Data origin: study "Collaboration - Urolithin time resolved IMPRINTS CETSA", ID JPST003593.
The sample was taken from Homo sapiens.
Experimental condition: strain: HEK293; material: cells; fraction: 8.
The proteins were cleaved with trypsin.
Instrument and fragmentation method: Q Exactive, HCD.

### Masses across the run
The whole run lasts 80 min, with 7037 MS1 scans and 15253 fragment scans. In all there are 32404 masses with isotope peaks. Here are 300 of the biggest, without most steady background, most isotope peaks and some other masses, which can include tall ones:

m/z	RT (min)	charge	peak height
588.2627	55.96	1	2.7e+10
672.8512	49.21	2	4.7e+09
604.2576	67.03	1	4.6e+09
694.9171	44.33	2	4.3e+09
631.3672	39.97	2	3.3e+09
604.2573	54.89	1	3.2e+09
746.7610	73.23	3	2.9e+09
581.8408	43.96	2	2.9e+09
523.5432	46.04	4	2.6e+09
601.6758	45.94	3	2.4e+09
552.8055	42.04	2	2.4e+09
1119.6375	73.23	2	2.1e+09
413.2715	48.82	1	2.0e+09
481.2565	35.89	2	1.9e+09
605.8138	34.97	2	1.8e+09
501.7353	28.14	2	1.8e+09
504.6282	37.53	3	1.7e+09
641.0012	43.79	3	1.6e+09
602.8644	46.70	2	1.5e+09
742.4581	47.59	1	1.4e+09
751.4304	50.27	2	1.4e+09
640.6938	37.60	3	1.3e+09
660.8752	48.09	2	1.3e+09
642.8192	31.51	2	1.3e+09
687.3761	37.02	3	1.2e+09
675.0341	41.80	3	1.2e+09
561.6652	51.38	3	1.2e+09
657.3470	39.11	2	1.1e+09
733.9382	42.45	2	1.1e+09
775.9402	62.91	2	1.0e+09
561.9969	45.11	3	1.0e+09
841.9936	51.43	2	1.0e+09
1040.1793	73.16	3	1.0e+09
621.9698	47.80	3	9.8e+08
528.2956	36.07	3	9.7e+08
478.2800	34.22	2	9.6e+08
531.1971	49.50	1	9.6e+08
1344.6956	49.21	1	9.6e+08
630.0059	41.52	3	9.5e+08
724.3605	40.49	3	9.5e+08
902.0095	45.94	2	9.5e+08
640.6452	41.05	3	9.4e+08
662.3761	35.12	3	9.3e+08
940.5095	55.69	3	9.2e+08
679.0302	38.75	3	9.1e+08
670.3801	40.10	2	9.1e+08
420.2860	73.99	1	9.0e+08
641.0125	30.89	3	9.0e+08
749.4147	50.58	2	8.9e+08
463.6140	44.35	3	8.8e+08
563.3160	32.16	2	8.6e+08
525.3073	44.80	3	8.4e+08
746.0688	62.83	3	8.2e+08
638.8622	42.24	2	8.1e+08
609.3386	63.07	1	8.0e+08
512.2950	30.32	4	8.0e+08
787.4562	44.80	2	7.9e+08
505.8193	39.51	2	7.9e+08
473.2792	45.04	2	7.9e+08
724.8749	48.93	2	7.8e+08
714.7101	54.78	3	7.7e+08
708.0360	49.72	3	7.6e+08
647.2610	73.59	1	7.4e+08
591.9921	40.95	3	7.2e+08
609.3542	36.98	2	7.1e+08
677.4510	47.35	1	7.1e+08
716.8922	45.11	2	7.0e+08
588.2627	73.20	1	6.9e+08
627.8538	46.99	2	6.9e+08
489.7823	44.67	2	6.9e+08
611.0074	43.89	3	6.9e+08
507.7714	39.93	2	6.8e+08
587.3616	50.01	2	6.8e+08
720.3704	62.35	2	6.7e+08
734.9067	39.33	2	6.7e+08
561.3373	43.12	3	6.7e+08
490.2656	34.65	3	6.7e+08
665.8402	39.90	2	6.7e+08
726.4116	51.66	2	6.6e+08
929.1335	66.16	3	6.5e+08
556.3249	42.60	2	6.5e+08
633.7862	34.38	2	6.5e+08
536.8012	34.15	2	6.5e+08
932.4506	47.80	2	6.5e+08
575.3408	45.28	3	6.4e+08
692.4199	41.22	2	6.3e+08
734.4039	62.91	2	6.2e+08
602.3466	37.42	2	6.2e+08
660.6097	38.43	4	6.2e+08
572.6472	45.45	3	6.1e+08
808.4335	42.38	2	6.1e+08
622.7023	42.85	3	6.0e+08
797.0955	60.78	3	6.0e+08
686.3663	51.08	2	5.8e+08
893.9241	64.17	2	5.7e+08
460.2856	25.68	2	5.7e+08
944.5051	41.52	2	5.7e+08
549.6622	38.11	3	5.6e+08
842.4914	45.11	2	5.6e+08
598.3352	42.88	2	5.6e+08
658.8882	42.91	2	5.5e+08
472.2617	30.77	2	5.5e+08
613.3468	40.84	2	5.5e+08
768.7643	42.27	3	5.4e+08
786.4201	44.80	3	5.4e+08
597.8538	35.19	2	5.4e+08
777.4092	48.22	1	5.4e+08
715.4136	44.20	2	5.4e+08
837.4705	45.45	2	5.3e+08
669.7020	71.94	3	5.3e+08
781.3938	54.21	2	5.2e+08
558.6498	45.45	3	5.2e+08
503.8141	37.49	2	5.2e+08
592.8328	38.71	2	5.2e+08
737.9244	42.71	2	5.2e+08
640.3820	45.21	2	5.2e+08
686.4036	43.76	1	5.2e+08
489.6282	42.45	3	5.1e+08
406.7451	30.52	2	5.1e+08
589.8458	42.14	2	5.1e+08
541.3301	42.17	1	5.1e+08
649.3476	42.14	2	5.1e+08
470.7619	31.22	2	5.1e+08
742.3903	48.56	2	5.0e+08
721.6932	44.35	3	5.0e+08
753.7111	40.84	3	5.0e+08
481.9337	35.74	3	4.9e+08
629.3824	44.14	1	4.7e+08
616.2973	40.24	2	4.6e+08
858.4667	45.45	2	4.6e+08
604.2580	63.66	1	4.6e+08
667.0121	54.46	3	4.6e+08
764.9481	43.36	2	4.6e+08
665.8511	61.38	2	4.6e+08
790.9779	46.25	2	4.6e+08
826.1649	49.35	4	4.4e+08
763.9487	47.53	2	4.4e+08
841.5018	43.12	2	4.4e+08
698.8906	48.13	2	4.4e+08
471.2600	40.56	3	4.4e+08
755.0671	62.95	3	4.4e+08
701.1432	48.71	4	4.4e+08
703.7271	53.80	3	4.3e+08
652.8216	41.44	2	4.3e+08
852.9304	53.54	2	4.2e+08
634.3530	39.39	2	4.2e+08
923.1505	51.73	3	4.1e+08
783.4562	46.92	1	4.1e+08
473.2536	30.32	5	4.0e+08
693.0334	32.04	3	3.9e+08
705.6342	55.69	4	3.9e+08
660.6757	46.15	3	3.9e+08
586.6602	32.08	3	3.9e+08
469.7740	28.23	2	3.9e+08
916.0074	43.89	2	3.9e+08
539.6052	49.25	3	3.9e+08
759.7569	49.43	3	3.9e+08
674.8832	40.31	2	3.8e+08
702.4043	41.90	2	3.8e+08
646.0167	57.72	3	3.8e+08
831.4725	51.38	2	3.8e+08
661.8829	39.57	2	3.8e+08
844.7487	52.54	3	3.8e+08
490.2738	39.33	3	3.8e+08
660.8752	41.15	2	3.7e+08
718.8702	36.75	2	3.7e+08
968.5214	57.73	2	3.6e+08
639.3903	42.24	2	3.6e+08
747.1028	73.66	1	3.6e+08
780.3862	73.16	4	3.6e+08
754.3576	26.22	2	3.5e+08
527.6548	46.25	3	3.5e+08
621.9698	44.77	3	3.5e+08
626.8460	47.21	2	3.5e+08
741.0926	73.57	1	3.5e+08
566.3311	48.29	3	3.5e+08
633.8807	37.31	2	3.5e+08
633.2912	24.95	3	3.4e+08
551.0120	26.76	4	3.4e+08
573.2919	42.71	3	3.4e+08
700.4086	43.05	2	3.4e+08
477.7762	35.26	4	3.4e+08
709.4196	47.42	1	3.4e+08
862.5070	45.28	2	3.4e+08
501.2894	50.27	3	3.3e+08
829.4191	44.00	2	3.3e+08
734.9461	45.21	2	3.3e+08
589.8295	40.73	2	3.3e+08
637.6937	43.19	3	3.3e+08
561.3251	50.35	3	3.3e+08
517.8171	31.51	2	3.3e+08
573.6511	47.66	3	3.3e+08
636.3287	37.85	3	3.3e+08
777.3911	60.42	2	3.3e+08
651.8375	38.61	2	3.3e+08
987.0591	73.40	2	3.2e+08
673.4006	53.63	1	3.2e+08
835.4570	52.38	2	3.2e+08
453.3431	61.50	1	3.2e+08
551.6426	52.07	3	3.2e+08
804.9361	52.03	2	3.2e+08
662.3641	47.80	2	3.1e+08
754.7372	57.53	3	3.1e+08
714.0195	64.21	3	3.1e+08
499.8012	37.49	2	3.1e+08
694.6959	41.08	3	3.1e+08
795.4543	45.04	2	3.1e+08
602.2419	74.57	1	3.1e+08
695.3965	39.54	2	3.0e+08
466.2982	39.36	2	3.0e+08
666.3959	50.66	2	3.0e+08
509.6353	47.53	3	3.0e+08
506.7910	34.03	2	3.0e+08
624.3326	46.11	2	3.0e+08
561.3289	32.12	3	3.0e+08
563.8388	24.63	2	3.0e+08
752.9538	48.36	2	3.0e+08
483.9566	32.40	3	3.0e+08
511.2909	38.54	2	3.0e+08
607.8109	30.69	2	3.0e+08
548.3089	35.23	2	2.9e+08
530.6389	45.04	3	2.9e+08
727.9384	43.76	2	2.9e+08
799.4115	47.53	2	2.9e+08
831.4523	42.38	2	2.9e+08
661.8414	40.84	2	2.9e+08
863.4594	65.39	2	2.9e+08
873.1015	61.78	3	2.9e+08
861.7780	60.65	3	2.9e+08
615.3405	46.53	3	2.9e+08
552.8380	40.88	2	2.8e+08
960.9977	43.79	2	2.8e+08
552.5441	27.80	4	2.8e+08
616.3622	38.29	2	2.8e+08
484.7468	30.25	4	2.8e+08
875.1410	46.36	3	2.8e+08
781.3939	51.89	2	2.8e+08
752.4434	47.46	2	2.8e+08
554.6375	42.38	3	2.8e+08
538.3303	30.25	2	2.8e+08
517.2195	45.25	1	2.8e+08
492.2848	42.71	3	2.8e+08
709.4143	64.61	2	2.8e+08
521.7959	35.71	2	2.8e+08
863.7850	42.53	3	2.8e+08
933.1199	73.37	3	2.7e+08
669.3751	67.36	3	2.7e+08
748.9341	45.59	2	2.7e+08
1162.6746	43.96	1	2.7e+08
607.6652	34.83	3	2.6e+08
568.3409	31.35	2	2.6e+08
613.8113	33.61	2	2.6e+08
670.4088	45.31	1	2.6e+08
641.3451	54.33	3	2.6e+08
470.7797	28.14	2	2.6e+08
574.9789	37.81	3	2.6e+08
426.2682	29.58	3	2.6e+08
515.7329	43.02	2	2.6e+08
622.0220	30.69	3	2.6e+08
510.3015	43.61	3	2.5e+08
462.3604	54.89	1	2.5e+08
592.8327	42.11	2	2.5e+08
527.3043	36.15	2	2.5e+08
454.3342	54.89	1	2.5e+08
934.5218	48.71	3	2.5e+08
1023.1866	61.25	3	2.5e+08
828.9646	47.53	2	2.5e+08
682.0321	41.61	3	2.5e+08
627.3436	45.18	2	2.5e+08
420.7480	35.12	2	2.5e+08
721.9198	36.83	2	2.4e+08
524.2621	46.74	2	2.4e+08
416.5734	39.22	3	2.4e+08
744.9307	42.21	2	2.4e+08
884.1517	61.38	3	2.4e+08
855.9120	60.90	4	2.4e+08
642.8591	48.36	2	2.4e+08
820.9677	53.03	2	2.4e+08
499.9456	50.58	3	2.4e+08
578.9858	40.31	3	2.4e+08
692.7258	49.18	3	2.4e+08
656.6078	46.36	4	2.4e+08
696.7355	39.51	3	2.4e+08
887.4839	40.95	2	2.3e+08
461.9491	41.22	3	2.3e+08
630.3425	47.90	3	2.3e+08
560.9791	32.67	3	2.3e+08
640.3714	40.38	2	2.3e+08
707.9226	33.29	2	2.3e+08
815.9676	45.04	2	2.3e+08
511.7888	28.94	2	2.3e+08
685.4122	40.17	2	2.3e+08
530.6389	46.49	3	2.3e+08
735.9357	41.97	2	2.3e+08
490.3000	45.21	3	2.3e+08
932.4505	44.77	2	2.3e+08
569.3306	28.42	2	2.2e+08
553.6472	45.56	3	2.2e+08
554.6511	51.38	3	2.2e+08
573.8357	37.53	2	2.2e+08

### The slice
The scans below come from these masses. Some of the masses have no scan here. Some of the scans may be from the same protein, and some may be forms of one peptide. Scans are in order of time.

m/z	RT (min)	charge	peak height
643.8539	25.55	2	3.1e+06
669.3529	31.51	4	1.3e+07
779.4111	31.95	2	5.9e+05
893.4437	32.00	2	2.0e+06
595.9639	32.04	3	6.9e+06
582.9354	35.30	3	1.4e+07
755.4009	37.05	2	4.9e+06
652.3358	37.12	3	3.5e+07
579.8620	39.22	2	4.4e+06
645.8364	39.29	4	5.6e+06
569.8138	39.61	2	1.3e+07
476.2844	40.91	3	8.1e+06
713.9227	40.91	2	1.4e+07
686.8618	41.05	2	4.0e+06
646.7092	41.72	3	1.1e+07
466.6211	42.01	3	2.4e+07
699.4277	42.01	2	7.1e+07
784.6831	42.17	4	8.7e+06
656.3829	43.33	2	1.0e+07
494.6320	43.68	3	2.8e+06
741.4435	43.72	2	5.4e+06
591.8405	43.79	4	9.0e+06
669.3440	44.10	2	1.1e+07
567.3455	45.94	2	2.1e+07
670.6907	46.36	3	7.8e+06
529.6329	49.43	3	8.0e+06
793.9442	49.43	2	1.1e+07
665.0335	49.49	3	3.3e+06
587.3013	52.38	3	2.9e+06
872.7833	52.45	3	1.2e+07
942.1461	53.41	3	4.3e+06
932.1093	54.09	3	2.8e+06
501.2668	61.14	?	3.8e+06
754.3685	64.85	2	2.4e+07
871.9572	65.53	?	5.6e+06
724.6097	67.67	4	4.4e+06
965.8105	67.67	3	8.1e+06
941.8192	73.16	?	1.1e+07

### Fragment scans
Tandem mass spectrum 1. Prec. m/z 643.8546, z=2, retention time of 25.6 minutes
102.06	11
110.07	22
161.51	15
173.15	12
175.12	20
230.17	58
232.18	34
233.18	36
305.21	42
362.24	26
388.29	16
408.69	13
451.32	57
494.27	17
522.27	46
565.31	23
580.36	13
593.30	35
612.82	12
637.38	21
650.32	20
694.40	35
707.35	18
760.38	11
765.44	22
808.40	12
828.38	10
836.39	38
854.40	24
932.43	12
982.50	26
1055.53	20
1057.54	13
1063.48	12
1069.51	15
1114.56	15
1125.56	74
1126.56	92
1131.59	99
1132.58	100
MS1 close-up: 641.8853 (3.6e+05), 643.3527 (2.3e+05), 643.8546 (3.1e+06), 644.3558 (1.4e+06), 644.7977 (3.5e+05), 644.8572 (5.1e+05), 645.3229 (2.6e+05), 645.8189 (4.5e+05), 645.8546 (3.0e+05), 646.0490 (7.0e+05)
Putative peptide: (tmtpro)-GC(cam)AGGEK(tmtpro)
Match probability: 0.99
Source protein: Heat shock-related 70 kDa protein 2 (HSPA2, P54652)
Fragment matches: E immonium = 102.06; whole tag = 305.21; b1 = 362.24; y1 = 451.32; a2 = 494.27; b2 = 522.27; a3 = 565.31; y2 = 580.36; b3 = 593.30; y3 = 637.38; b4 = 650.32; y4 = 694.40; b5 = 707.35; y5 = 765.44; a6 = 808.40; b6 = 836.39

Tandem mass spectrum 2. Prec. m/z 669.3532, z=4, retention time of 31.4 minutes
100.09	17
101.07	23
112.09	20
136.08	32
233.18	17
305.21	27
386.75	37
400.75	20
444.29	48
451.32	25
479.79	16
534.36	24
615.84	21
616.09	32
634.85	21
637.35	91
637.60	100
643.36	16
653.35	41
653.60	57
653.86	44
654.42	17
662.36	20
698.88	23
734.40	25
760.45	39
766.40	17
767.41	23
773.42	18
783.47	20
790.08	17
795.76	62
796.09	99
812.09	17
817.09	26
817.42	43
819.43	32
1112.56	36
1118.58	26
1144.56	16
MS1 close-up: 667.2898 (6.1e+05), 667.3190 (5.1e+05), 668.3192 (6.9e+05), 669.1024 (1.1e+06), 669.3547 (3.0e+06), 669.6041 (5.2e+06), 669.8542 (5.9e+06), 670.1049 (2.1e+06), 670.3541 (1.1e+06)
Putative peptide: (tmtpro)-RPLEM(ox)EQQQAYRPEM(ox)K(tmtpro)
Match probability: 0.60
Source protein: Heterogeneous nuclear ribonucleoprotein U-like protein 1 (HNRNPUL1, Q9BUJ2), if the peptide is right
Fragment matches: Q immonium = 101.07; R-NH3 immonium = 112.09; Y immonium = 136.08; whole tag = 305.21; b4++ = 400.75; y1 = 451.32; y2-CH4SO = 534.36; parent-CH4SO++++ = 653.35; parent-CH4SO++++ isotope = 653.60; parent-CH4SO++++ 2nd isotope = 653.86; b3-NH3 = 654.42; y4-CH4SO = 760.45; b10++ = 766.40; b4-NH3 = 783.47; b15++ = 1112.56

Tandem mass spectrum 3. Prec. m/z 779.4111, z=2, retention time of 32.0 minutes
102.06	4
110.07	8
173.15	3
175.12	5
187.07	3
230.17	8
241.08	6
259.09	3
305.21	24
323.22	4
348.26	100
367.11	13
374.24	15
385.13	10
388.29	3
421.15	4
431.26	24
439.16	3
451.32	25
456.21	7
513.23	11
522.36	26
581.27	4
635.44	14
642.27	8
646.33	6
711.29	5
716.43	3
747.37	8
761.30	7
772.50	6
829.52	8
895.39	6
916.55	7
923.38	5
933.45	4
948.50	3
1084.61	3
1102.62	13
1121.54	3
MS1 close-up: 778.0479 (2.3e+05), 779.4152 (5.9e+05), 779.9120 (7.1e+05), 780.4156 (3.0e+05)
Putative peptide: (tmtpro)-C(triox)GESGHLAK(tmtpro)
Match probability: 0.90
Source protein: CCHC-type zinc finger nucleic acid binding protein (CNBP, P62633)
Fragment matches: E immonium = 102.06; H immonium = 110.07; whole tag = 305.21; y1 = 451.32; b1 = 456.21; b2 = 513.23; y2 = 522.36; y3 = 635.44; b3 = 642.27; b4-H2O = 711.29; y4 = 772.50; y5 = 829.52; a6 = 895.39; y6 = 916.55; b6 = 923.38; y8-H2O = 1084.61; y8 = 1102.62

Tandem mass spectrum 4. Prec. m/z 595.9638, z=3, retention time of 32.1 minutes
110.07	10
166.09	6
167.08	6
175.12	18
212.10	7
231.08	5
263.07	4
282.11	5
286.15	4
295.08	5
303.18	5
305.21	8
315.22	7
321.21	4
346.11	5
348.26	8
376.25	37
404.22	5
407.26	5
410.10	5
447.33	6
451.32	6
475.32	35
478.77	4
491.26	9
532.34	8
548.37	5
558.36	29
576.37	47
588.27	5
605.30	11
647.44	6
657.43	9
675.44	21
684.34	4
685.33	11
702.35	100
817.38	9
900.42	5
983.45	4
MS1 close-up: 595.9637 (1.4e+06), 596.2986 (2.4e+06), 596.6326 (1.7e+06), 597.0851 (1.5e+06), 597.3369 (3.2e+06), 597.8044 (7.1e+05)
Putative peptide: (tmtpro)-AVTVM(ox)M(ox)DPNSTQR
Match probability: 0.99
Source protein: Exportin-5 (XPO5, Q9HAV4)
Fragment matches: y1 = 175.12; PN internal = 212.10; M(ox)D internal = 263.07; y2-NH3 = 286.15; M(ox)M(ox) internal = 295.08; y2 = 303.18; whole tag = 305.21; a1 = 348.26; b1 = 376.25; y3 = 404.22; M(ox)M(ox)D internal = 410.10; a2 = 447.33; b2 = 475.32; y4 = 491.26; a3 = 548.37; b3-H2O = 558.36; b3 = 576.37; y5-NH3 = 588.27; y5 = 605.30; a4 = 647.44; b4-H2O = 657.43; b4 = 675.44; y6-H2O = 684.34; y6-NH3 = 685.33; y6 = 702.35; y7 = 817.38; y8-CH4SO = 900.42

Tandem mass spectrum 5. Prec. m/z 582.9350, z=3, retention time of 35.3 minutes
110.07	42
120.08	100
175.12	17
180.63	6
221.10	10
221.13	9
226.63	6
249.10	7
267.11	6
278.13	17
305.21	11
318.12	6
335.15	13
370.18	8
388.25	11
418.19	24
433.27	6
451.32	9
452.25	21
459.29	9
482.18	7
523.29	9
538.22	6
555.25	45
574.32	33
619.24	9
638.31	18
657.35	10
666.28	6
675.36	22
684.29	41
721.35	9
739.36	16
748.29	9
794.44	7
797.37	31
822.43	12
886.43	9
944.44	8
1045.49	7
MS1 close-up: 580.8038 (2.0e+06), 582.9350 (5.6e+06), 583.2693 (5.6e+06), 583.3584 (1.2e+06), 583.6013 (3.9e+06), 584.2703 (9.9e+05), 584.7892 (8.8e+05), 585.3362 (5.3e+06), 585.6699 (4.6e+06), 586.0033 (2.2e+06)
Putative peptide: not identified

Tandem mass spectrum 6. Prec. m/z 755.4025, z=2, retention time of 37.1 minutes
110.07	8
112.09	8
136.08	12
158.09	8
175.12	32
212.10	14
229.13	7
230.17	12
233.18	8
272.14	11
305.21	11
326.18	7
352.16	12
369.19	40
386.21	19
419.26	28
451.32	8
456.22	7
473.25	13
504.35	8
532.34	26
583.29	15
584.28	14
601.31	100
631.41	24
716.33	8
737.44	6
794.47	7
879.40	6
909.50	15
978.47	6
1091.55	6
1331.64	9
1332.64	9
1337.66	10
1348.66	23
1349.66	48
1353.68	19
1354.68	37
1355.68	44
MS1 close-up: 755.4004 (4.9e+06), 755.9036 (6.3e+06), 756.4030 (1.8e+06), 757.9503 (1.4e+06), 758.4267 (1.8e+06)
Putative peptide: (tmtpro)-NLVYDQSPNR
Match probability: 0.99
Source protein: Nuclear distribution protein nudE homolog 1 (NDE1, Q9NXR1)
Fragment matches: R-NH3 immonium = 112.09; Y immonium = 136.08; y1-NH3 = 158.09; y1 = 175.12; PN internal = 212.10; y2-NH3 = 272.14; whole tag = 305.21; y3-NH3 = 369.19; y3 = 386.21; b1 = 419.26; y4-NH3 = 456.22; y4 = 473.25; a2 = 504.35; b2 = 532.34; y5-H2O = 583.29; y5-NH3 = 584.28; y5 = 601.31; b3 = 631.41; y6 = 716.33; b4 = 794.47; y7 = 879.40; b5 = 909.50; y8 = 978.47; y9 = 1091.55

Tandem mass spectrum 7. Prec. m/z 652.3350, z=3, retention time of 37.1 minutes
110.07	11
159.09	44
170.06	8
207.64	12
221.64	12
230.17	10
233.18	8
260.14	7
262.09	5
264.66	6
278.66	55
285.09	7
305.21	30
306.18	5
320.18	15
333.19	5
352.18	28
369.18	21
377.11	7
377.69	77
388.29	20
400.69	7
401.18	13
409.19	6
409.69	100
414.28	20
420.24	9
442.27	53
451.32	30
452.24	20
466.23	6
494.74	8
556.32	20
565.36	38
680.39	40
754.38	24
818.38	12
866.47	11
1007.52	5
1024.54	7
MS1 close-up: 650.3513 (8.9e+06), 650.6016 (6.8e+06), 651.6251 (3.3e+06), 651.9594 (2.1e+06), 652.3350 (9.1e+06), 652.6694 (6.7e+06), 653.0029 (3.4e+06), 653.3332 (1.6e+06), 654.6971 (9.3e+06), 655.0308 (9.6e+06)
Putative peptide: (tmtpro)-HNM(ox)DIGTWDNK(tmtpro)
Match probability: 0.99
Source protein: YTH domain-containing family protein 2 (YTHDF2, Q9Y5A9) (or a close relative)
Fragment matches: H immonium = 110.07; W immonium = 159.09; b1++ = 221.64; NM(ox) internal = 262.09; b2++ = 278.66; whole tag = 305.21; b3++ = 352.18; NM(ox)D internal = 377.11; b4-H2O++ = 400.69; b4-NH3++ = 401.18; b4++ = 409.69; a1 = 414.28; b1 = 442.27; y1 = 451.32; b5++ = 466.23; b6++ = 494.74; b2 = 556.32; y2 = 565.36; y3 = 680.39; b4-CH4SO = 754.38; b4 = 818.38; y4 = 866.47; y6 = 1024.54

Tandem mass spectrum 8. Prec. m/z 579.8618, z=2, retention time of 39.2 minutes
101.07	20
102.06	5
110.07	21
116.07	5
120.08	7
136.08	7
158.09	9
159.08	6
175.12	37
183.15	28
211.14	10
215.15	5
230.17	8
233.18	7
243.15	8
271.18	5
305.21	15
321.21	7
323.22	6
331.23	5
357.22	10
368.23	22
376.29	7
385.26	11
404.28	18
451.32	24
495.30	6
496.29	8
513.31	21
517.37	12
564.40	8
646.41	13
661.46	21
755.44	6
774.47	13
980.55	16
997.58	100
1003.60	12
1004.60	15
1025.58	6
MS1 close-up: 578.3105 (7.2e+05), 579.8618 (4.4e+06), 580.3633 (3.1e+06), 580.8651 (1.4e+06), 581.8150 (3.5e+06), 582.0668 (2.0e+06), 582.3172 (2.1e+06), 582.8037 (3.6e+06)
Putative peptide: (tmtpro)-VIEQPIR
Match probability: 0.99
Source protein: Symplekin (SYMPK, Q92797)
Fragment matches: Q immonium = 101.07; E immonium = 102.06; y1-NH3 = 158.09; y1 = 175.12; y2-NH3 = 271.18; whole tag = 305.21; y3-NH3 = 368.23; a1 = 376.29; y3 = 385.26; b1 = 404.28; y4-H2O = 495.30; y4-NH3 = 496.29; y4 = 513.31; b2 = 517.37; b3 = 646.41; y6 = 755.44; b4 = 774.47

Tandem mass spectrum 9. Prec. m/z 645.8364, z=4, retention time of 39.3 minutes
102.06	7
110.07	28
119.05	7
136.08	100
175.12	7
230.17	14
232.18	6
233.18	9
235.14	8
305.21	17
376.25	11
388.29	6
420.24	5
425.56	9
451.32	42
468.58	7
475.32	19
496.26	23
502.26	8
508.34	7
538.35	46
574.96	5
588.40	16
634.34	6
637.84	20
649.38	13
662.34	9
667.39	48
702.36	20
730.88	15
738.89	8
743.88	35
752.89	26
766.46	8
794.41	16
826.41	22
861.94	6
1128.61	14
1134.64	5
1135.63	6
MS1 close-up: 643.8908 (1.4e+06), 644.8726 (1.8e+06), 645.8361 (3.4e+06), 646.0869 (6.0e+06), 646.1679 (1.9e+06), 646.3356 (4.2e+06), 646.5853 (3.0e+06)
Putative peptide: (tmtpro)-AVIHYRDDETM(ox)YVESK(tmtpro)
Match probability: 0.99
Source protein: Actin-related protein 2/3 complex subunit 2 (ARPC2, O15144)
Fragment matches: E immonium = 102.06; H immonium = 110.07; Y immonium = 136.08; whole tag = 305.21; b1 = 376.25; b8+++ = 425.56; y1 = 451.32; b9+++ = 468.58; b2 = 475.32; b10+++ = 502.26; y2 = 538.35; b3 = 588.40; b8++ = 637.84; y3-H2O = 649.38; y3 = 667.39; b9++ = 702.36; b10-H2O++ = 743.88; b10++ = 752.89; y4 = 766.46; b11++ = 826.41

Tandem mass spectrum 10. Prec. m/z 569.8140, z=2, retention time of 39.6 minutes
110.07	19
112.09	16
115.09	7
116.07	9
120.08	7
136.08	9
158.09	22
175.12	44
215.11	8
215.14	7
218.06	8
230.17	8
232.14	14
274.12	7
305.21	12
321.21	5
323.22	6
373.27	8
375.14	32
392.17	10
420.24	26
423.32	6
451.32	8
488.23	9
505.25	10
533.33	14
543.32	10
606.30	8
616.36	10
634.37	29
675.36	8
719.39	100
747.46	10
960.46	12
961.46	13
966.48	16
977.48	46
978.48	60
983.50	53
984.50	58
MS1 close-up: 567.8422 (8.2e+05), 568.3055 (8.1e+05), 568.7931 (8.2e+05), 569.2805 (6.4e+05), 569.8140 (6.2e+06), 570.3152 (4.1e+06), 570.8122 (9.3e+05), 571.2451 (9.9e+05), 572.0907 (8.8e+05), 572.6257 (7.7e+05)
Putative peptide: (tmtpro)-DLTLC(cam)GR
Match probability: 0.99
Source protein: Pantothenate kinase 2, mitochondrial (PANK2, Q9BZ23)
Fragment matches: R-NH3 immonium = 112.09; y1-NH3 = 158.09; y1 = 175.12; y2-NH3 = 215.11; LT internal = 215.14; C(cam)G internal = 218.06; y2 = 232.14; LC(cam) internal = 274.12; whole tag = 305.21; y3-NH3 = 375.14; y3 = 392.17; b1 = 420.24; y4-NH3 = 488.23; y4 = 505.25; b2 = 533.33; y5 = 606.30; b3-H2O = 616.36; b3 = 634.37; y6 = 719.39; b4 = 747.46

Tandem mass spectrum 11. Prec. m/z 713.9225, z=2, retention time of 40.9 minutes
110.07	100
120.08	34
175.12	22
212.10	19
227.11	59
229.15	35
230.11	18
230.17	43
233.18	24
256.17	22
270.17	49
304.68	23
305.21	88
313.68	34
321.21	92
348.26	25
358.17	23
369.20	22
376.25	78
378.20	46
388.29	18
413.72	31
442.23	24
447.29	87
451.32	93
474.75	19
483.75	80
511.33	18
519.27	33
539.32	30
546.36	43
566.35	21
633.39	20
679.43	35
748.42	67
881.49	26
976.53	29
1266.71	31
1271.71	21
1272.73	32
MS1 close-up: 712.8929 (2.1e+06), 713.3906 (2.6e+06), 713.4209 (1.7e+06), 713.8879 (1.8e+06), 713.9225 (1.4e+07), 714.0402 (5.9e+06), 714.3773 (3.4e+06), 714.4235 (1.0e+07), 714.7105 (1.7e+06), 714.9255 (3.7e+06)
Putative peptide: (tmtpro)-AAVSDLDK(tmtpro)
Match probability: 0.99
Source protein: Zinc finger FYVE domain-containing protein 16 (ZFYVE16, Q7Z3T8)
Fragment matches: whole tag = 305.21; a1 = 348.26; b1 = 376.25; b2 = 447.29; y1 = 451.32; b3 = 546.36; y2 = 566.35; b4 = 633.39; y3 = 679.43; b5 = 748.42; y5 = 881.49; b7 = 976.53

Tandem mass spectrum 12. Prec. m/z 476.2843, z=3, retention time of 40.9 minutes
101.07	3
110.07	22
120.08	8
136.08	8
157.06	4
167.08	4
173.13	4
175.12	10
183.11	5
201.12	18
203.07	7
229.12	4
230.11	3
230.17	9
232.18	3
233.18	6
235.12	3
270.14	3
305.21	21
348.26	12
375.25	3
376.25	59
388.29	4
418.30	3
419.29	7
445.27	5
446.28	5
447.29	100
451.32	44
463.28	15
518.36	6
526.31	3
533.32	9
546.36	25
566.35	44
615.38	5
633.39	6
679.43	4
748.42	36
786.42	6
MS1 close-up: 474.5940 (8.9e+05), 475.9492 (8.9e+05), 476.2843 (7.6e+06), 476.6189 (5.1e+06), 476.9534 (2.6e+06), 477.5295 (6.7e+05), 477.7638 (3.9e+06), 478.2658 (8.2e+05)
The same neutral mass as scan 11, in a different charge state and at about the same time. Shared peaks include scan 11's b1, b2, b3, b4, b5, y1, y2 and y3.
Putative peptide: (tmtpro)-AAVSDLDK(tmtpro)
Match probability: 0.99
Source protein: Zinc finger FYVE domain-containing protein 16 (ZFYVE16, Q7Z3T8)
Fragment matches: DL-CO internal = 201.12; SD internal = 203.07; DL internal = 229.12; whole tag = 305.21; a1 = 348.26; b1 = 376.25; a2 = 419.29; b2 = 447.29; y1 = 451.32; a3 = 518.36; b3 = 546.36; y2 = 566.35; b4-H2O = 615.38; b4 = 633.39; y3 = 679.43; b5 = 748.42

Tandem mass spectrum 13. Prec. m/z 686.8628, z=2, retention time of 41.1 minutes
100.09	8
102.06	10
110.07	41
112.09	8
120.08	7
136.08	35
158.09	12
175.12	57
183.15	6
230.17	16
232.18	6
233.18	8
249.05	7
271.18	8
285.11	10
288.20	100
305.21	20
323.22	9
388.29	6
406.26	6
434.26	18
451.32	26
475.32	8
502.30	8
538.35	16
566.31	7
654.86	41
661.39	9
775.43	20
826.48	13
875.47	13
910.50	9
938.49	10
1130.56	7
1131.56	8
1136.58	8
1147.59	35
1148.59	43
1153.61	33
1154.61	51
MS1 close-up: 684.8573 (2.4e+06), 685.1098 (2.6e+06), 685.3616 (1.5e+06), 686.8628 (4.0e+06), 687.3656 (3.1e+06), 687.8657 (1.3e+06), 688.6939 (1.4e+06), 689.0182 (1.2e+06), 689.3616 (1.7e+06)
Putative peptide: (tmtpro)-ELNNYIM(ox)R
Match probability: 0.75
Source protein: Nucleolar protein 58 (NOP58, Q9Y2X3), if the peptide is right
Fragment matches: E immonium = 102.06; R-NH3 immonium = 112.09; Y immonium = 136.08; y1-NH3 = 158.09; y1 = 175.12; whole tag = 305.21; a1 = 406.26; b1 = 434.26; parent-CH4SO++ = 654.86; b3 = 661.39; b4 = 775.43; y7-CH4SO = 875.47; a5 = 910.50; b5 = 938.49

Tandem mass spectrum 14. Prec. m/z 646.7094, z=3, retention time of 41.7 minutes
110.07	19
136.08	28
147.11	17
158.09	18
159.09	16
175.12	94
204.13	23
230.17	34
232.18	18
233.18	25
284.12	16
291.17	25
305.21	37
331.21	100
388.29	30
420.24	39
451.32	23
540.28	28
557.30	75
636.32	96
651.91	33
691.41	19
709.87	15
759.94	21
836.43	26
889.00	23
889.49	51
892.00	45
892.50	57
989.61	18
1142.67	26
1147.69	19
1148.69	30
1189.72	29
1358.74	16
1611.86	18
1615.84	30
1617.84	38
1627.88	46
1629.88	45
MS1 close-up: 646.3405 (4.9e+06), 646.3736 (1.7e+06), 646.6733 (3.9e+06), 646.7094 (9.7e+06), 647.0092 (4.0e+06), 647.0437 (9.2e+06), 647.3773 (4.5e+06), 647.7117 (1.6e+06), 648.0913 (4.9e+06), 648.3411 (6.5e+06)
Putative peptide: (tmtpro)-DTDISIK(tmtpro)PEGVR
Match probability: 0.99
Source protein: Reticulon-1 (RTN1, Q16799)
Fragment matches: y1-NH3 = 158.09; y1 = 175.12; PEG internal = 284.12; whole tag = 305.21; y3 = 331.21; b1 = 420.24; y5-NH3 = 540.28; y5 = 557.30; b3 = 636.32; y9++ = 651.91; b7++ = 691.41; y11++ = 759.94; b5 = 836.43; y6 = 989.61; y8 = 1189.72

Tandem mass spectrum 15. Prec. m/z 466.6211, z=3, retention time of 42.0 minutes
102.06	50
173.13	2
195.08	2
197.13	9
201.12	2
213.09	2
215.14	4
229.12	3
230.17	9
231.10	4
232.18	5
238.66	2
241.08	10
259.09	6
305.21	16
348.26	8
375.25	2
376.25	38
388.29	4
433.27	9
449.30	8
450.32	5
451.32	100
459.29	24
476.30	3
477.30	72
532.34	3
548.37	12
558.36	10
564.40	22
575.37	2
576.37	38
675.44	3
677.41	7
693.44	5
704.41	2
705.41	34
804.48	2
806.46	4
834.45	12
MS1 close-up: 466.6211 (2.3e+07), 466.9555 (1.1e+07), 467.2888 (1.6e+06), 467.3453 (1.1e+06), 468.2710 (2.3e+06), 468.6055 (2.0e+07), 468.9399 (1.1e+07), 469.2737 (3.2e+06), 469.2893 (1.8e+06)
Putative peptide: (tmtpro)-ATVEELK(tmtpro)
Match probability: 0.90
Competing matches: (tmtpro)-ATVEEIK(tmtpro) - 0.05
Source protein: Pyruvate dehydrogenase E1 component subunit alpha, testis-specific form, mitochondrial (PDHA2, P29803) (or a close relative)
Fragment matches, taking the likeliest candidate: E immonium = 102.06; TV-CO internal = 173.13; TV internal = 201.12; VE internal = 229.12; EE-CO internal = 231.10; EE-H2O internal = 241.08; EE internal = 259.09; whole tag = 305.21; a1 = 348.26; b1 = 376.25; a2 = 449.30; y1 = 451.32; b2-H2O = 459.29; b2 = 477.30; a3 = 548.37; b3-H2O = 558.36; y2 = 564.40; b3 = 576.37; y3-H2O = 675.44; a4 = 677.41; y3 = 693.44; b4 = 705.41; y4-H2O = 804.48; a5 = 806.46; b5 = 834.45

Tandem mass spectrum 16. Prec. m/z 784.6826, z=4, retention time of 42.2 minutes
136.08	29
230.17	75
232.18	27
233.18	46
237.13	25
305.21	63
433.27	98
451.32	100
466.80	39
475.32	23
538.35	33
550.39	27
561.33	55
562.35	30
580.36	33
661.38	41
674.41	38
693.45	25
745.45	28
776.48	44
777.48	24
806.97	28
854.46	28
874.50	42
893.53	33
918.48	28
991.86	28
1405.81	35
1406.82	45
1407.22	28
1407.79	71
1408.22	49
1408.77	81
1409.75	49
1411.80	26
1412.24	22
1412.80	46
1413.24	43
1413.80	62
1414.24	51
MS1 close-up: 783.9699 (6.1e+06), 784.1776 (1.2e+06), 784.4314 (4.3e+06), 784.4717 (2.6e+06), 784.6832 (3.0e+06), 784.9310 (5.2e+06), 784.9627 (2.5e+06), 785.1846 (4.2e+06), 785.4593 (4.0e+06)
Putative peptide: (tmtpro)-GLSYETAENPRPVGQLADRPEVK(tmtpro) selected as M+1
Match probability: 0.90
Source protein: Reticulon-1 (RTN1, Q16799)
Fragment matches: Y immonium = 136.08; whole tag = 305.21; y1 = 451.32; y5++ = 466.80; b2 = 475.32; y2 = 550.39; b3 = 562.35; y4 = 776.48; y12++ = 806.97; b5 = 854.46

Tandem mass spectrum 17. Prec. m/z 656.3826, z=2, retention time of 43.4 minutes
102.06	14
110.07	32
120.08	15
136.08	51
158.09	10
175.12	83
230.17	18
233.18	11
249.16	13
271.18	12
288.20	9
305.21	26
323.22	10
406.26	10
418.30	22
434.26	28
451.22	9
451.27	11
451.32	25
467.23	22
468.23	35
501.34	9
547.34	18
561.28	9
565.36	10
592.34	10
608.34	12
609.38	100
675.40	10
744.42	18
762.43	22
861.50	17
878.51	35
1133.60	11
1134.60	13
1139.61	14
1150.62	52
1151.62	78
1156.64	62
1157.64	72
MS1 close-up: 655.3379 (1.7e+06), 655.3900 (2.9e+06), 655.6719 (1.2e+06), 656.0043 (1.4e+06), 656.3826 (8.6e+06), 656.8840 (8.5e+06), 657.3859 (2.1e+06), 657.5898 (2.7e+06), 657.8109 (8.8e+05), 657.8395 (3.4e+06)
Putative peptide: (tmtpro)-EIQSVYIR
Match probability: 0.99
Source protein: Pygopus homolog 2 (PYGO2, Q9BRQ0)
Fragment matches: E immonium = 102.06; Y immonium = 136.08; y1-NH3 = 158.09; y1 = 175.12; y2-NH3 = 271.18; y2 = 288.20; whole tag = 305.21; a1 = 406.26; b1 = 434.26; y3 = 451.27; b2 = 547.34; b3 = 675.40; b4-H2O = 744.42; b4 = 762.43; b5 = 861.50; y7 = 878.51

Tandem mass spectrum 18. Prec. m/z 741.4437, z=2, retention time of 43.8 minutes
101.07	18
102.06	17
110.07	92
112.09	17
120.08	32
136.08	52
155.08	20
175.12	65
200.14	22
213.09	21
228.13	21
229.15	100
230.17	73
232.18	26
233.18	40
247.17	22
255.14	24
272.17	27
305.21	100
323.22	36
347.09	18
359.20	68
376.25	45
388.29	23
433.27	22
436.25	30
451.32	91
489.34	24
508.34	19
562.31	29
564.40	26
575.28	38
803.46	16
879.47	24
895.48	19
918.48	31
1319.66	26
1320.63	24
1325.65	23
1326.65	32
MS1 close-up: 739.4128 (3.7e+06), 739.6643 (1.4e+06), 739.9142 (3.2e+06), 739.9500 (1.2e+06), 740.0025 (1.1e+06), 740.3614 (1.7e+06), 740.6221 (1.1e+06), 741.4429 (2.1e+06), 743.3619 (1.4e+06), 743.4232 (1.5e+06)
Putative peptide: (tmtpro)-QELQDLK(tmtpro)
Match probability: 0.85
Competing matches: (tmtpro)-QELENLK(tmtpro) - 0.05
Source protein: Coiled-coil domain-containing protein 178 (CCDC178, Q5BJE1) (or a close relative)
Fragment matches, taking the likeliest candidate: Q immonium = 101.07; E immonium = 102.06; whole tag = 305.21; b1 = 433.27; y1 = 451.32; b2 = 562.31; y2 = 564.40; b4 = 803.46; b5 = 918.48

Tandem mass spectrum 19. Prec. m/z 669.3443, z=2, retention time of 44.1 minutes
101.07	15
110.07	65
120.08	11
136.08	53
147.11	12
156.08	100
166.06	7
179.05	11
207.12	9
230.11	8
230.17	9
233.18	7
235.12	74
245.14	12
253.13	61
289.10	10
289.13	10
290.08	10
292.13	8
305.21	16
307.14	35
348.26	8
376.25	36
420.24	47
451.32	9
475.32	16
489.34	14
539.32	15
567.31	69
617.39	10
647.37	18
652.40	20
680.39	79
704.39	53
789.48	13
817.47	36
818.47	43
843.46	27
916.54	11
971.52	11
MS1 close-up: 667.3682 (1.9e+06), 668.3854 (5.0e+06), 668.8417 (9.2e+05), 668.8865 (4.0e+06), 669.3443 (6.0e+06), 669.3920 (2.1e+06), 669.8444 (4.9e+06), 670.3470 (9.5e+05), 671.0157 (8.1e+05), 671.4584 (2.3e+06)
Putative peptide: (tmtpro)-DFIYQNPH
Match probability: 0.99
Source protein: Protein arginine N-methyltransferase 3 (PRMT3, O60678)
Fragment matches: Q immonium = 101.07; H immonium = 110.07; F immonium = 120.08; Y immonium = 136.08; y1 = 156.08; y2-H2O = 235.12; y2 = 253.13; YQ internal = 292.13; whole tag = 305.21; b1 = 420.24; a2 = 539.32; b2 = 567.31; a3 = 652.40; b3 = 680.39; b4 = 843.46; b5 = 971.52

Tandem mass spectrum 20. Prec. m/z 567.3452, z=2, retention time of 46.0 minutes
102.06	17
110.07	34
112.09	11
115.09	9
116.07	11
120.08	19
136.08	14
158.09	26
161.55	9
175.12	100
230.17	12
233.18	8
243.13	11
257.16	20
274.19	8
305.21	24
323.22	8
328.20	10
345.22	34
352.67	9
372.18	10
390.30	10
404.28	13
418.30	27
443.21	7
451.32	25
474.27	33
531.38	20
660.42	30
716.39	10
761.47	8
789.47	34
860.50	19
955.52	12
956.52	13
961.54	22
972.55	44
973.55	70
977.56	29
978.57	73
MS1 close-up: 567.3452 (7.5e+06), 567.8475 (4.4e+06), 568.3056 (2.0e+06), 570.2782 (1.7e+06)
Putative peptide: (tmtpro)-LLEEAVR
Match probability: 0.99
Source protein: Rho guanine nucleotide exchange factor 11 (ARHGEF11, O15085) (or a close relative)
Fragment matches: E immonium = 102.06; R-NH3 immonium = 112.09; y1-NH3 = 158.09; y1 = 175.12; LE internal = 243.13; y2-NH3 = 257.16; y2 = 274.19; whole tag = 305.21; y3-NH3 = 328.20; y3 = 345.22; LEE internal = 372.18; a1 = 390.30; b1 = 418.30; LEEA internal = 443.21; y4 = 474.27; b2 = 531.38; b3 = 660.42; y6 = 716.39; a4 = 761.47; b4 = 789.47; b5 = 860.50

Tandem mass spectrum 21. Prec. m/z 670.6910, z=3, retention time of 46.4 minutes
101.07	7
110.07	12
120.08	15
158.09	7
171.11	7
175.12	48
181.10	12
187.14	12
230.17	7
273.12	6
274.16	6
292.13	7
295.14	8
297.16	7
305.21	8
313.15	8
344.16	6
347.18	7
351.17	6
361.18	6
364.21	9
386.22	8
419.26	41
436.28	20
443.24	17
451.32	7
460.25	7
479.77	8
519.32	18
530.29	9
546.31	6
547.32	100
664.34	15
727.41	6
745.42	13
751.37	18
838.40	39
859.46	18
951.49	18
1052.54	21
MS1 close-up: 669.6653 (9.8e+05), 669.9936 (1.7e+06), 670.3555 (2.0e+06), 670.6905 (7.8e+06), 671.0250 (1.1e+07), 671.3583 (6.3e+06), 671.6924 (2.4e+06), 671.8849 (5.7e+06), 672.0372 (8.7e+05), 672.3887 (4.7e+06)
Putative peptide: (tmtpro)-NQPTNVTLSSGFVADR
Match probability: 0.99
Source protein: Ribonucleases P/MRP protein subunit POP1 (POP1, Q99575)
Fragment matches: Q immonium = 101.07; F immonium = 120.08; y1-NH3 = 158.09; VA internal = 171.11; y1 = 175.12; y3++ = 181.10; y2-NH3 = 273.12; SGF internal = 292.13; PTN-H2O internal = 295.14; whole tag = 305.21; PTN internal = 313.15; y3-NH3 = 344.16; y3 = 361.18; b1 = 419.26; y4 = 460.25; a2 = 519.32; b2-NH3 = 530.29; b2 = 547.32; y6 = 664.34; b4-H2O = 727.41; b4 = 745.42; y7 = 751.37; y8 = 838.40; b5 = 859.46; y9 = 951.49; y10 = 1052.54

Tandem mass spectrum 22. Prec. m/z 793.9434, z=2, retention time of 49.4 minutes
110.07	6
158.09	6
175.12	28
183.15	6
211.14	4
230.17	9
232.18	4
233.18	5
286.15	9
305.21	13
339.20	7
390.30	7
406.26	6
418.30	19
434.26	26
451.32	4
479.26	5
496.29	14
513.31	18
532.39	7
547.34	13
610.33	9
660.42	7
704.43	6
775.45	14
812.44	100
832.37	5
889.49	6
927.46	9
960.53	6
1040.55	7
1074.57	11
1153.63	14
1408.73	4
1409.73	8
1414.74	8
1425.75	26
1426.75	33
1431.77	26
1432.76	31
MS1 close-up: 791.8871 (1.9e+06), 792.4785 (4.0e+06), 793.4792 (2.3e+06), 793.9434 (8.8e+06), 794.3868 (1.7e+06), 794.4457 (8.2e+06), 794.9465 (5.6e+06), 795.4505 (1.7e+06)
Putative peptide: (tmtpro)-ELLDGGANPLQR
Match probability: 0.99
Source protein: Mitochondrial disaggregase (CLPB, Q9H078)
Fragment matches: y1-NH3 = 158.09; y1 = 175.12; PL-CO internal = 183.15; PL internal = 211.14; y2-NH3 = 286.15; whole tag = 305.21; PLQ internal = 339.20; a1 = 406.26; b1 = 434.26; y4-NH3 = 496.29; y4 = 513.31; b2 = 547.34; y5-NH3 = 610.33; b3 = 660.42; b4 = 775.45; y8 = 812.44; b6 = 889.49; y9 = 927.46; b7 = 960.53; y10 = 1040.55; b8 = 1074.57; y11 = 1153.63

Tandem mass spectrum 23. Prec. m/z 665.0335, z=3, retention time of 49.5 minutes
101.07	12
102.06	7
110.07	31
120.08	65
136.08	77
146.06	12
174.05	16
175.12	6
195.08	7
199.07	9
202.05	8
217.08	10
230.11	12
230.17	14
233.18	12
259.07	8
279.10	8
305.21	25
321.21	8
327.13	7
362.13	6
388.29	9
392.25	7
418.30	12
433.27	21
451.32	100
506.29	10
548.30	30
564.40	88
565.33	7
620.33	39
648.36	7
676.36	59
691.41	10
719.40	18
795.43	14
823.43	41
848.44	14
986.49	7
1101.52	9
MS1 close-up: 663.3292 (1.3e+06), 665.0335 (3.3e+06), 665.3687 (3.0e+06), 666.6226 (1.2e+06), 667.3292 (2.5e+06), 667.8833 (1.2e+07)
Putative peptide: (tmtpro)-QN(deam)QFYDTQVIK(tmtpro)
Match probability: 0.99
Source protein: Heterogeneous nuclear ribonucleoprotein U-like protein 1 (HNRNPUL1, Q9BUJ2)
Fragment matches: Q immonium = 101.07; F immonium = 120.08; Y immonium = 136.08; DT-H2O internal = 199.07; DT internal = 217.08; TQ internal = 230.11; YD internal = 279.10; whole tag = 305.21; b1 = 433.27; y1 = 451.32; b2 = 548.30; y2 = 564.40; a3 = 648.36; b3 = 676.36; a4 = 795.43; b4 = 823.43; b5 = 986.49; b6 = 1101.52

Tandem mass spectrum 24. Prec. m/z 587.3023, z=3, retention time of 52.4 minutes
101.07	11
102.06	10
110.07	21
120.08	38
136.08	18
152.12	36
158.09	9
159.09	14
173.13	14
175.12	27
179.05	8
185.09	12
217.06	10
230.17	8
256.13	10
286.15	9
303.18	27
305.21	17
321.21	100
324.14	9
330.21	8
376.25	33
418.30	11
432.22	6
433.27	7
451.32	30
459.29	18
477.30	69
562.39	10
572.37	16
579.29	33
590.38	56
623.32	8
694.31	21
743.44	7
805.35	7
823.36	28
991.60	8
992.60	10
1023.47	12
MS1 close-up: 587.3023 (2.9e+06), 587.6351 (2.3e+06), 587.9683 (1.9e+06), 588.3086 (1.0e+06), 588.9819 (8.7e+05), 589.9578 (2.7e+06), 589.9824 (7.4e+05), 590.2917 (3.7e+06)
Putative peptide: (tmtpro)-ATIM(ox)SLEDFEQR
Match probability: 0.99
Source protein: Nuclear distribution protein nudE homolog 1 (NDE1, Q9NXR1)
Fragment matches: Q immonium = 101.07; E immonium = 102.06; F immonium = 120.08; y1-NH3 = 158.09; y1 = 175.12; y2-NH3 = 286.15; y2 = 303.18; whole tag = 305.21; b1 = 376.25; y3 = 432.22; b2-H2O = 459.29; b2 = 477.30; a3 = 562.39; b3-H2O = 572.37; y4 = 579.29; b3 = 590.38; y5 = 694.31; y6-H2O = 805.35; y6 = 823.36; y8 = 1023.47

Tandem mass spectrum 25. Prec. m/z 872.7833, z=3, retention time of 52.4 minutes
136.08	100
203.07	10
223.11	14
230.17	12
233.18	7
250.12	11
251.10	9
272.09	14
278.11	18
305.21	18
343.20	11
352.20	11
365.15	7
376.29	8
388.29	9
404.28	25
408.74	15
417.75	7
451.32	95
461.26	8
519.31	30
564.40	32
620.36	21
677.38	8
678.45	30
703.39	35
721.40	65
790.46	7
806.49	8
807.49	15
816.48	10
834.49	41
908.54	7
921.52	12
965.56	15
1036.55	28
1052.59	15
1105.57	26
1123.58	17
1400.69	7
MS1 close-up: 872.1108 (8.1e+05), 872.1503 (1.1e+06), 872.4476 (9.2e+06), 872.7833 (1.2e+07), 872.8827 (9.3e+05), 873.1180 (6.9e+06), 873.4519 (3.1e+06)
Putative peptide: (tmtpro)-VDTTLSDSYNYSGTENLK(tmtpro) selected as M+1
Match probability: 0.99
Source protein: Zinc finger FYVE domain-containing protein 16 (ZFYVE16, Q7Z3T8)
Fragment matches: Y immonium = 136.08; SD internal = 203.07; SY-CO internal = 223.11; YN-CO internal = 250.12; SY internal = 251.10; YN internal = 278.11; whole tag = 305.21; SYN internal = 365.15; a1 = 376.29; b1 = 404.28; y1 = 451.32; b2 = 519.31; y2 = 564.40; b3 = 620.36; y3 = 678.45; b4-H2O = 703.39; b4 = 721.40; y4-NH3 = 790.46; a5 = 806.49; y4 = 807.49; b5-H2O = 816.48; b5 = 834.49; y5 = 908.54; b6 = 921.52; y6 = 965.56; b7 = 1036.55; y7 = 1052.59; b8-H2O = 1105.57; b8 = 1123.58; b10 = 1400.69

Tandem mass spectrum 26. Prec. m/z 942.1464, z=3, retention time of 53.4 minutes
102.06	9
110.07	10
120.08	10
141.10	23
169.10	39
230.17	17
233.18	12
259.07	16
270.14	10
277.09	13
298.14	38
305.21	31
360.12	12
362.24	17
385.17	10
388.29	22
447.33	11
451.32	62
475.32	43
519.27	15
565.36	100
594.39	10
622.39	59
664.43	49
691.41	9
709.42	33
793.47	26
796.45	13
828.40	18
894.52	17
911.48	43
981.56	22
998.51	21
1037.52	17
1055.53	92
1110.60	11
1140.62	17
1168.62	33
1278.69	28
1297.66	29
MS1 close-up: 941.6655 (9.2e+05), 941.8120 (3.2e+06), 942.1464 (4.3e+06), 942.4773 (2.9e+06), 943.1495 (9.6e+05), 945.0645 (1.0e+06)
Putative peptide: (tmtpro)-GLFSSDSGIEM(ox)TPAESTEVNK(tmtpro) selected as M+1
Match probability: 0.99
Source protein: Reticulon-1 (RTN1, Q16799)
Fragment matches: E immonium = 102.06; F immonium = 120.08; PA-CO internal = 141.10; PA internal = 169.10; EM(ox)-H2O internal = 259.07; TPA internal = 270.14; EM(ox) internal = 277.09; PAE internal = 298.14; whole tag = 305.21; b1 = 362.24; PAES internal = 385.17; a2 = 447.33; y1 = 451.32; b2 = 475.32; y2 = 565.36; a3 = 594.39; b3 = 622.39; y3 = 664.43; b4-H2O = 691.41; b4 = 709.42; y4 = 793.47; b5 = 796.45; y5 = 894.52; b6 = 911.48; y6 = 981.56; b7 = 998.51; b8-H2O = 1037.52; b8 = 1055.53; y7 = 1110.60; a9 = 1140.62; b9 = 1168.62; y9 = 1278.69; b10 = 1297.66

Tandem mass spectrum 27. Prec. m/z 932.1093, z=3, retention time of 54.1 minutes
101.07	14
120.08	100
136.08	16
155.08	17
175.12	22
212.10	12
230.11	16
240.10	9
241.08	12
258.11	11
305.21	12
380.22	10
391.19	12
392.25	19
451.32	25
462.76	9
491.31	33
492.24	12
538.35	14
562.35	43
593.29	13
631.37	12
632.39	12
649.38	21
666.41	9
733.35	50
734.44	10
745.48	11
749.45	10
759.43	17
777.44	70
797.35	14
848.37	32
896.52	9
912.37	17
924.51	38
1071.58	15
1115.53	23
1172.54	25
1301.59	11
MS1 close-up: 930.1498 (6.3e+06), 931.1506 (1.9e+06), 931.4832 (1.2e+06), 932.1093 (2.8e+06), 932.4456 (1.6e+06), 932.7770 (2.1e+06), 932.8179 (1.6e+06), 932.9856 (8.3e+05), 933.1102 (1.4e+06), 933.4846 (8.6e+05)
Putative peptide: (tmtpro)-SVASQFFTQEEGPGIDGM(ox)TTSER
Match probability: 0.99
Source protein: Symplekin (SYMPK, Q92797)
Fragment matches: Q immonium = 101.07; F immonium = 120.08; GP internal = 155.08; y1 = 175.12; GPG internal = 212.10; TQ internal = 230.11; QE-H2O internal = 240.10; QE internal = 258.11; whole tag = 305.21; y3 = 391.19; b1 = 392.25; b2 = 491.31; y4 = 492.24; b3 = 562.35; y5 = 593.29; b4-H2O = 631.37; b4 = 649.38; y7-CH4SO = 733.35; a5 = 749.45; b5-H2O = 759.43; b5 = 777.44; y7 = 797.35; y8-CH4SO = 848.37; a6 = 896.52; y8 = 912.37; b6 = 924.51; b7 = 1071.58; y11-CH4SO = 1115.53; y13-CH4SO = 1301.59

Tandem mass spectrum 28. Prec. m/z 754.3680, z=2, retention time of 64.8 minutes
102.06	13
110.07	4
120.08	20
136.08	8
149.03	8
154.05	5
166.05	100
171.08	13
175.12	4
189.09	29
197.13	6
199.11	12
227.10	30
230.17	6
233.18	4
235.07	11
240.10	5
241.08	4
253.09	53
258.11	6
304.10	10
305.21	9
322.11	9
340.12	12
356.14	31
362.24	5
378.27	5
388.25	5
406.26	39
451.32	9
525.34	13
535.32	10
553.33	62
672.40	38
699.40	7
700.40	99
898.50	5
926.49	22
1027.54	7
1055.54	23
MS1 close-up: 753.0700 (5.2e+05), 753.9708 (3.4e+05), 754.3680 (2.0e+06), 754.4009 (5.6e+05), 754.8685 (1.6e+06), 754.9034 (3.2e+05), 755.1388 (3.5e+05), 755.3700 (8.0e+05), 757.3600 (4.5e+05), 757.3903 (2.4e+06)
Putative peptide: (tmtpro)-TFFPEEISSM(ox)
Match probability: 0.99
Source protein: Heat shock-related 70 kDa protein 2 (HSPA2, P54652)
Fragment matches: E immonium = 102.06; F immonium = 120.08; y1 = 166.05; y2-CH4SO = 189.09; PE-CO internal = 199.11; PE internal = 227.10; y2-H2O = 235.07; y2 = 253.09; whole tag = 305.21; y3-H2O = 322.11; y3 = 340.12; PEE internal = 356.14; a1 = 378.27; b1 = 406.26; a2 = 525.34; b2-H2O = 535.32; b2 = 553.33; a3 = 672.40; b3 = 700.40; a5 = 898.50; b5 = 926.49; a6 = 1027.54; b6 = 1055.54

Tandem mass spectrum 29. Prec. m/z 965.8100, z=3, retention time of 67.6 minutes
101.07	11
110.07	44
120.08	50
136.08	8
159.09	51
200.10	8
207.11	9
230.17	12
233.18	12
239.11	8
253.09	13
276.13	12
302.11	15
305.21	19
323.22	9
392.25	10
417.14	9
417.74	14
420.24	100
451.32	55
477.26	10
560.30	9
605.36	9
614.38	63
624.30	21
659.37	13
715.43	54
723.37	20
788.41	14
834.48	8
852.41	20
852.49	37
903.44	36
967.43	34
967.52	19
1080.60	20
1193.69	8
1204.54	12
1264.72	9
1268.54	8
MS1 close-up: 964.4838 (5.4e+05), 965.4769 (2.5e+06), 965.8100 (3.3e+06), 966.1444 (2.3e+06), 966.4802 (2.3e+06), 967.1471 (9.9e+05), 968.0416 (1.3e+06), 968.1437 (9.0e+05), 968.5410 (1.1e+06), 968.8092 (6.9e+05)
Putative peptide: (tmtpro)-N(deam)GM(ox)VEDWDSFQAILDHTYK(tmtpro) selected as M+1
Match probability: 0.90
Source protein: Actin-like protein 6A (ACTL6A, O96019)
Fragment matches: Q immonium = 101.07; H immonium = 110.07; F immonium = 120.08; Y immonium = 136.08; W immonium = 159.09; QA internal = 200.10; HT internal = 239.11; DH internal = 253.09; FQ internal = 276.13; DW internal = 302.11; whole tag = 305.21; a1 = 392.25; DWD internal = 417.14; y4-H2O++ = 417.74; b1 = 420.24; y1 = 451.32; b2 = 477.26; b3-CH4SO = 560.30; y2 = 614.38; b3 = 624.30; b4-CH4SO = 659.37; y3 = 715.43; b4 = 723.37; b5-CH4SO = 788.41; y4-H2O = 834.48; b5 = 852.41; y4 = 852.49; b6-CH4SO = 903.44; b6 = 967.43; y5 = 967.52; y6 = 1080.60; y7 = 1193.69; b8-CH4SO = 1204.54; y8 = 1264.72; b8 = 1268.54

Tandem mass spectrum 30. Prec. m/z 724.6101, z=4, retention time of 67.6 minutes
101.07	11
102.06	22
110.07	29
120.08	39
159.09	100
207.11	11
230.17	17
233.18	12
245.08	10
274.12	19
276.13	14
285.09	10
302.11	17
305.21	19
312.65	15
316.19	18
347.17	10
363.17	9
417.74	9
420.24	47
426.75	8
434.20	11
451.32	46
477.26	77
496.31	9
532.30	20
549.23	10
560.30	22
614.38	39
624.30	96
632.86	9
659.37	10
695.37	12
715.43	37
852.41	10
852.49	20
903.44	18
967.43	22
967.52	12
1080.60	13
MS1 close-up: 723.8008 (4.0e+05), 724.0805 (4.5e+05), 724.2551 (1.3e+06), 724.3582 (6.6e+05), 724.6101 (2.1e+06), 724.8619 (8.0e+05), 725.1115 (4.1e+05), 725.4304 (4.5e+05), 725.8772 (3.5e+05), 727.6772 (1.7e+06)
Putative peptide: (tmtpro)-N(deam)GM(ox)VEDWDSFQAILDHTYK(tmtpro) selected as M+1
Match probability: 0.85
Source protein: Actin-like protein 6A (ACTL6A, O96019)
Fragment matches: Q immonium = 101.07; E immonium = 102.06; H immonium = 110.07; F immonium = 120.08; W immonium = 159.09; ED internal = 245.08; DW-CO internal = 274.12; FQ internal = 276.13; DW internal = 302.11; whole tag = 305.21; FQA internal = 347.17; SFQ internal = 363.17; y4-H2O++ = 417.74; b1 = 420.24; y4++ = 426.75; SFQA internal = 434.20; y1 = 451.32; b2 = 477.26; b3-CH4SO = 560.30; y2 = 614.38; b3 = 624.30; y8++ = 632.86; b4-CH4SO = 659.37; y3 = 715.43; b5 = 852.41; y4 = 852.49; b6-CH4SO = 903.44; b6 = 967.43; y5 = 967.52; y6 = 1080.60

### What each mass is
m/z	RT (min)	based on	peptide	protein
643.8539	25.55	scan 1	(tmtpro)-GC(cam)AGGEK(tmtpro)	HSPA2
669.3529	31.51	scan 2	(tmtpro)-RPLEM(ox)EQQQAYRPEM(ox)K(tmtpro) (uncertain)	HNRNPUL1, if the peptide is right
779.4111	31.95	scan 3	(tmtpro)-C(triox)GESGHLAK(tmtpro)	CNBP
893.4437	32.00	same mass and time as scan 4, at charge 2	(tmtpro)-AVTVM(ox)M(ox)DPNSTQR	XPO5
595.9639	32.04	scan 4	(tmtpro)-AVTVM(ox)M(ox)DPNSTQR	XPO5
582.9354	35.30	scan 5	unassigned	-
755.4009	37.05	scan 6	(tmtpro)-NLVYDQSPNR	NDE1
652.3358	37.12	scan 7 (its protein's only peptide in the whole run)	(tmtpro)-HNM(ox)DIGTWDNK(tmtpro)	YTHDF2 (or a close relative) (rests on one peptide)
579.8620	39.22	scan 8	(tmtpro)-VIEQPIR	SYMPK
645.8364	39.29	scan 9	(tmtpro)-AVIHYRDDETM(ox)YVESK(tmtpro)	ARPC2
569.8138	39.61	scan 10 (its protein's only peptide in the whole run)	(tmtpro)-DLTLC(cam)GR	PANK2 (rests on one peptide)
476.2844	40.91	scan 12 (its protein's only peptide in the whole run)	(tmtpro)-AAVSDLDK(tmtpro)	ZFYVE16 (rests on one peptide)
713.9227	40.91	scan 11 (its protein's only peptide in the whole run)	(tmtpro)-AAVSDLDK(tmtpro)	ZFYVE16 (rests on one peptide)
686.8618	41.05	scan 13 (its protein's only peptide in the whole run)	(tmtpro)-ELNNYIM(ox)R (uncertain)	NOP58, if the peptide is right (rests on one peptide)
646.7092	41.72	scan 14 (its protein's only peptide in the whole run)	(tmtpro)-DTDISIK(tmtpro)PEGVR	RTN1 (rests on one peptide)
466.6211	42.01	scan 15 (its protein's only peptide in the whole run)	(tmtpro)-ATVEELK(tmtpro)	PDHA2 (or a close relative) (rests on one peptide)
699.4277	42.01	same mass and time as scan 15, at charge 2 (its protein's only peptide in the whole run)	(tmtpro)-ATVEELK(tmtpro)	PDHA2 (or a close relative) (rests on one peptide)
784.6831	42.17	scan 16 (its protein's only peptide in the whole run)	(tmtpro)-GLSYETAENPRPVGQLADRPEVK(tmtpro) selected as M+1	RTN1 (rests on one peptide)
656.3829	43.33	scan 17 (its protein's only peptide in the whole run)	(tmtpro)-EIQSVYIR	PYGO2 (rests on one peptide)
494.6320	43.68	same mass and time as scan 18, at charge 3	(tmtpro)-QELQDLK(tmtpro)	CCDC178 (or a close relative)
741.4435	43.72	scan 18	(tmtpro)-QELQDLK(tmtpro)	CCDC178 (or a close relative)
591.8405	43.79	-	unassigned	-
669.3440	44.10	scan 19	(tmtpro)-DFIYQNPH	PRMT3
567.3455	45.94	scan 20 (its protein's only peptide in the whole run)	(tmtpro)-LLEEAVR	ARHGEF11 (or a close relative) (rests on one peptide)
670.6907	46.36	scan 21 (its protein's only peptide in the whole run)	(tmtpro)-NQPTNVTLSSGFVADR	POP1 (rests on one peptide)
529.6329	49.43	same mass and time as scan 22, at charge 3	(tmtpro)-ELLDGGANPLQR	CLPB
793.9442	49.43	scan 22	(tmtpro)-ELLDGGANPLQR	CLPB
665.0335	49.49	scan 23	(tmtpro)-QN(deam)QFYDTQVIK(tmtpro)	HNRNPUL1
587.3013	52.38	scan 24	(tmtpro)-ATIM(ox)SLEDFEQR	NDE1
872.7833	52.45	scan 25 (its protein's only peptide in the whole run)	(tmtpro)-VDTTLSDSYNYSGTENLK(tmtpro) selected as M+1	ZFYVE16 (rests on one peptide)
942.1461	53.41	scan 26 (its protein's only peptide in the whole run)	(tmtpro)-GLFSSDSGIEM(ox)TPAESTEVNK(tmtpro) selected as M+1	RTN1 (rests on one peptide)
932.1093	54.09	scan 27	(tmtpro)-SVASQFFTQEEGPGIDGM(ox)TTSER	SYMPK
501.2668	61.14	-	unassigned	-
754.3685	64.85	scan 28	(tmtpro)-TFFPEEISSM(ox)	HSPA2
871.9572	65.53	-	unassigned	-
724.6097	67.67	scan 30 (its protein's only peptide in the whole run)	(tmtpro)-N(deam)GM(ox)VEDWDSFQAILDHTYK(tmtpro) selected as M+1	ACTL6A (rests on one peptide)
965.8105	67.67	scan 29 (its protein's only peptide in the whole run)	(tmtpro)-N(deam)GM(ox)VEDWDSFQAILDHTYK(tmtpro) selected as M+1	ACTL6A (rests on one peptide)
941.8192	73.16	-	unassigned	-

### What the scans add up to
- Scans 1 and 28: 2 peptides of Heat shock-related 70 kDa protein 2 (HSPA2, P54652). These scans cover residues 114-123 and 190-196 of its 639 residues.
- Scans 6 and 24: 2 peptides of Nuclear distribution protein nudE homolog 1 (NDE1, Q9NXR1). These scans cover residues 130-141 and 276-285 of its 335 residues.
- Scans 8 and 27: 2 peptides of Symplekin (SYMPK, Q92797). These scans cover residues 13-35 and 826-832 of its 1274 residues.
- Scans 11, 12 and 25: 2 peptides of Zinc finger FYVE domain-containing protein 16 (ZFYVE16, Q7Z3T8). These scans cover residues 7-14 and 211-228 of its 1539 residues.
- Scans 14, 16 and 26: 3 peptides of Reticulon-1 (RTN1, Q16799). These scans cover residues 160-180, 226-237 and 365-387 of its 776 residues.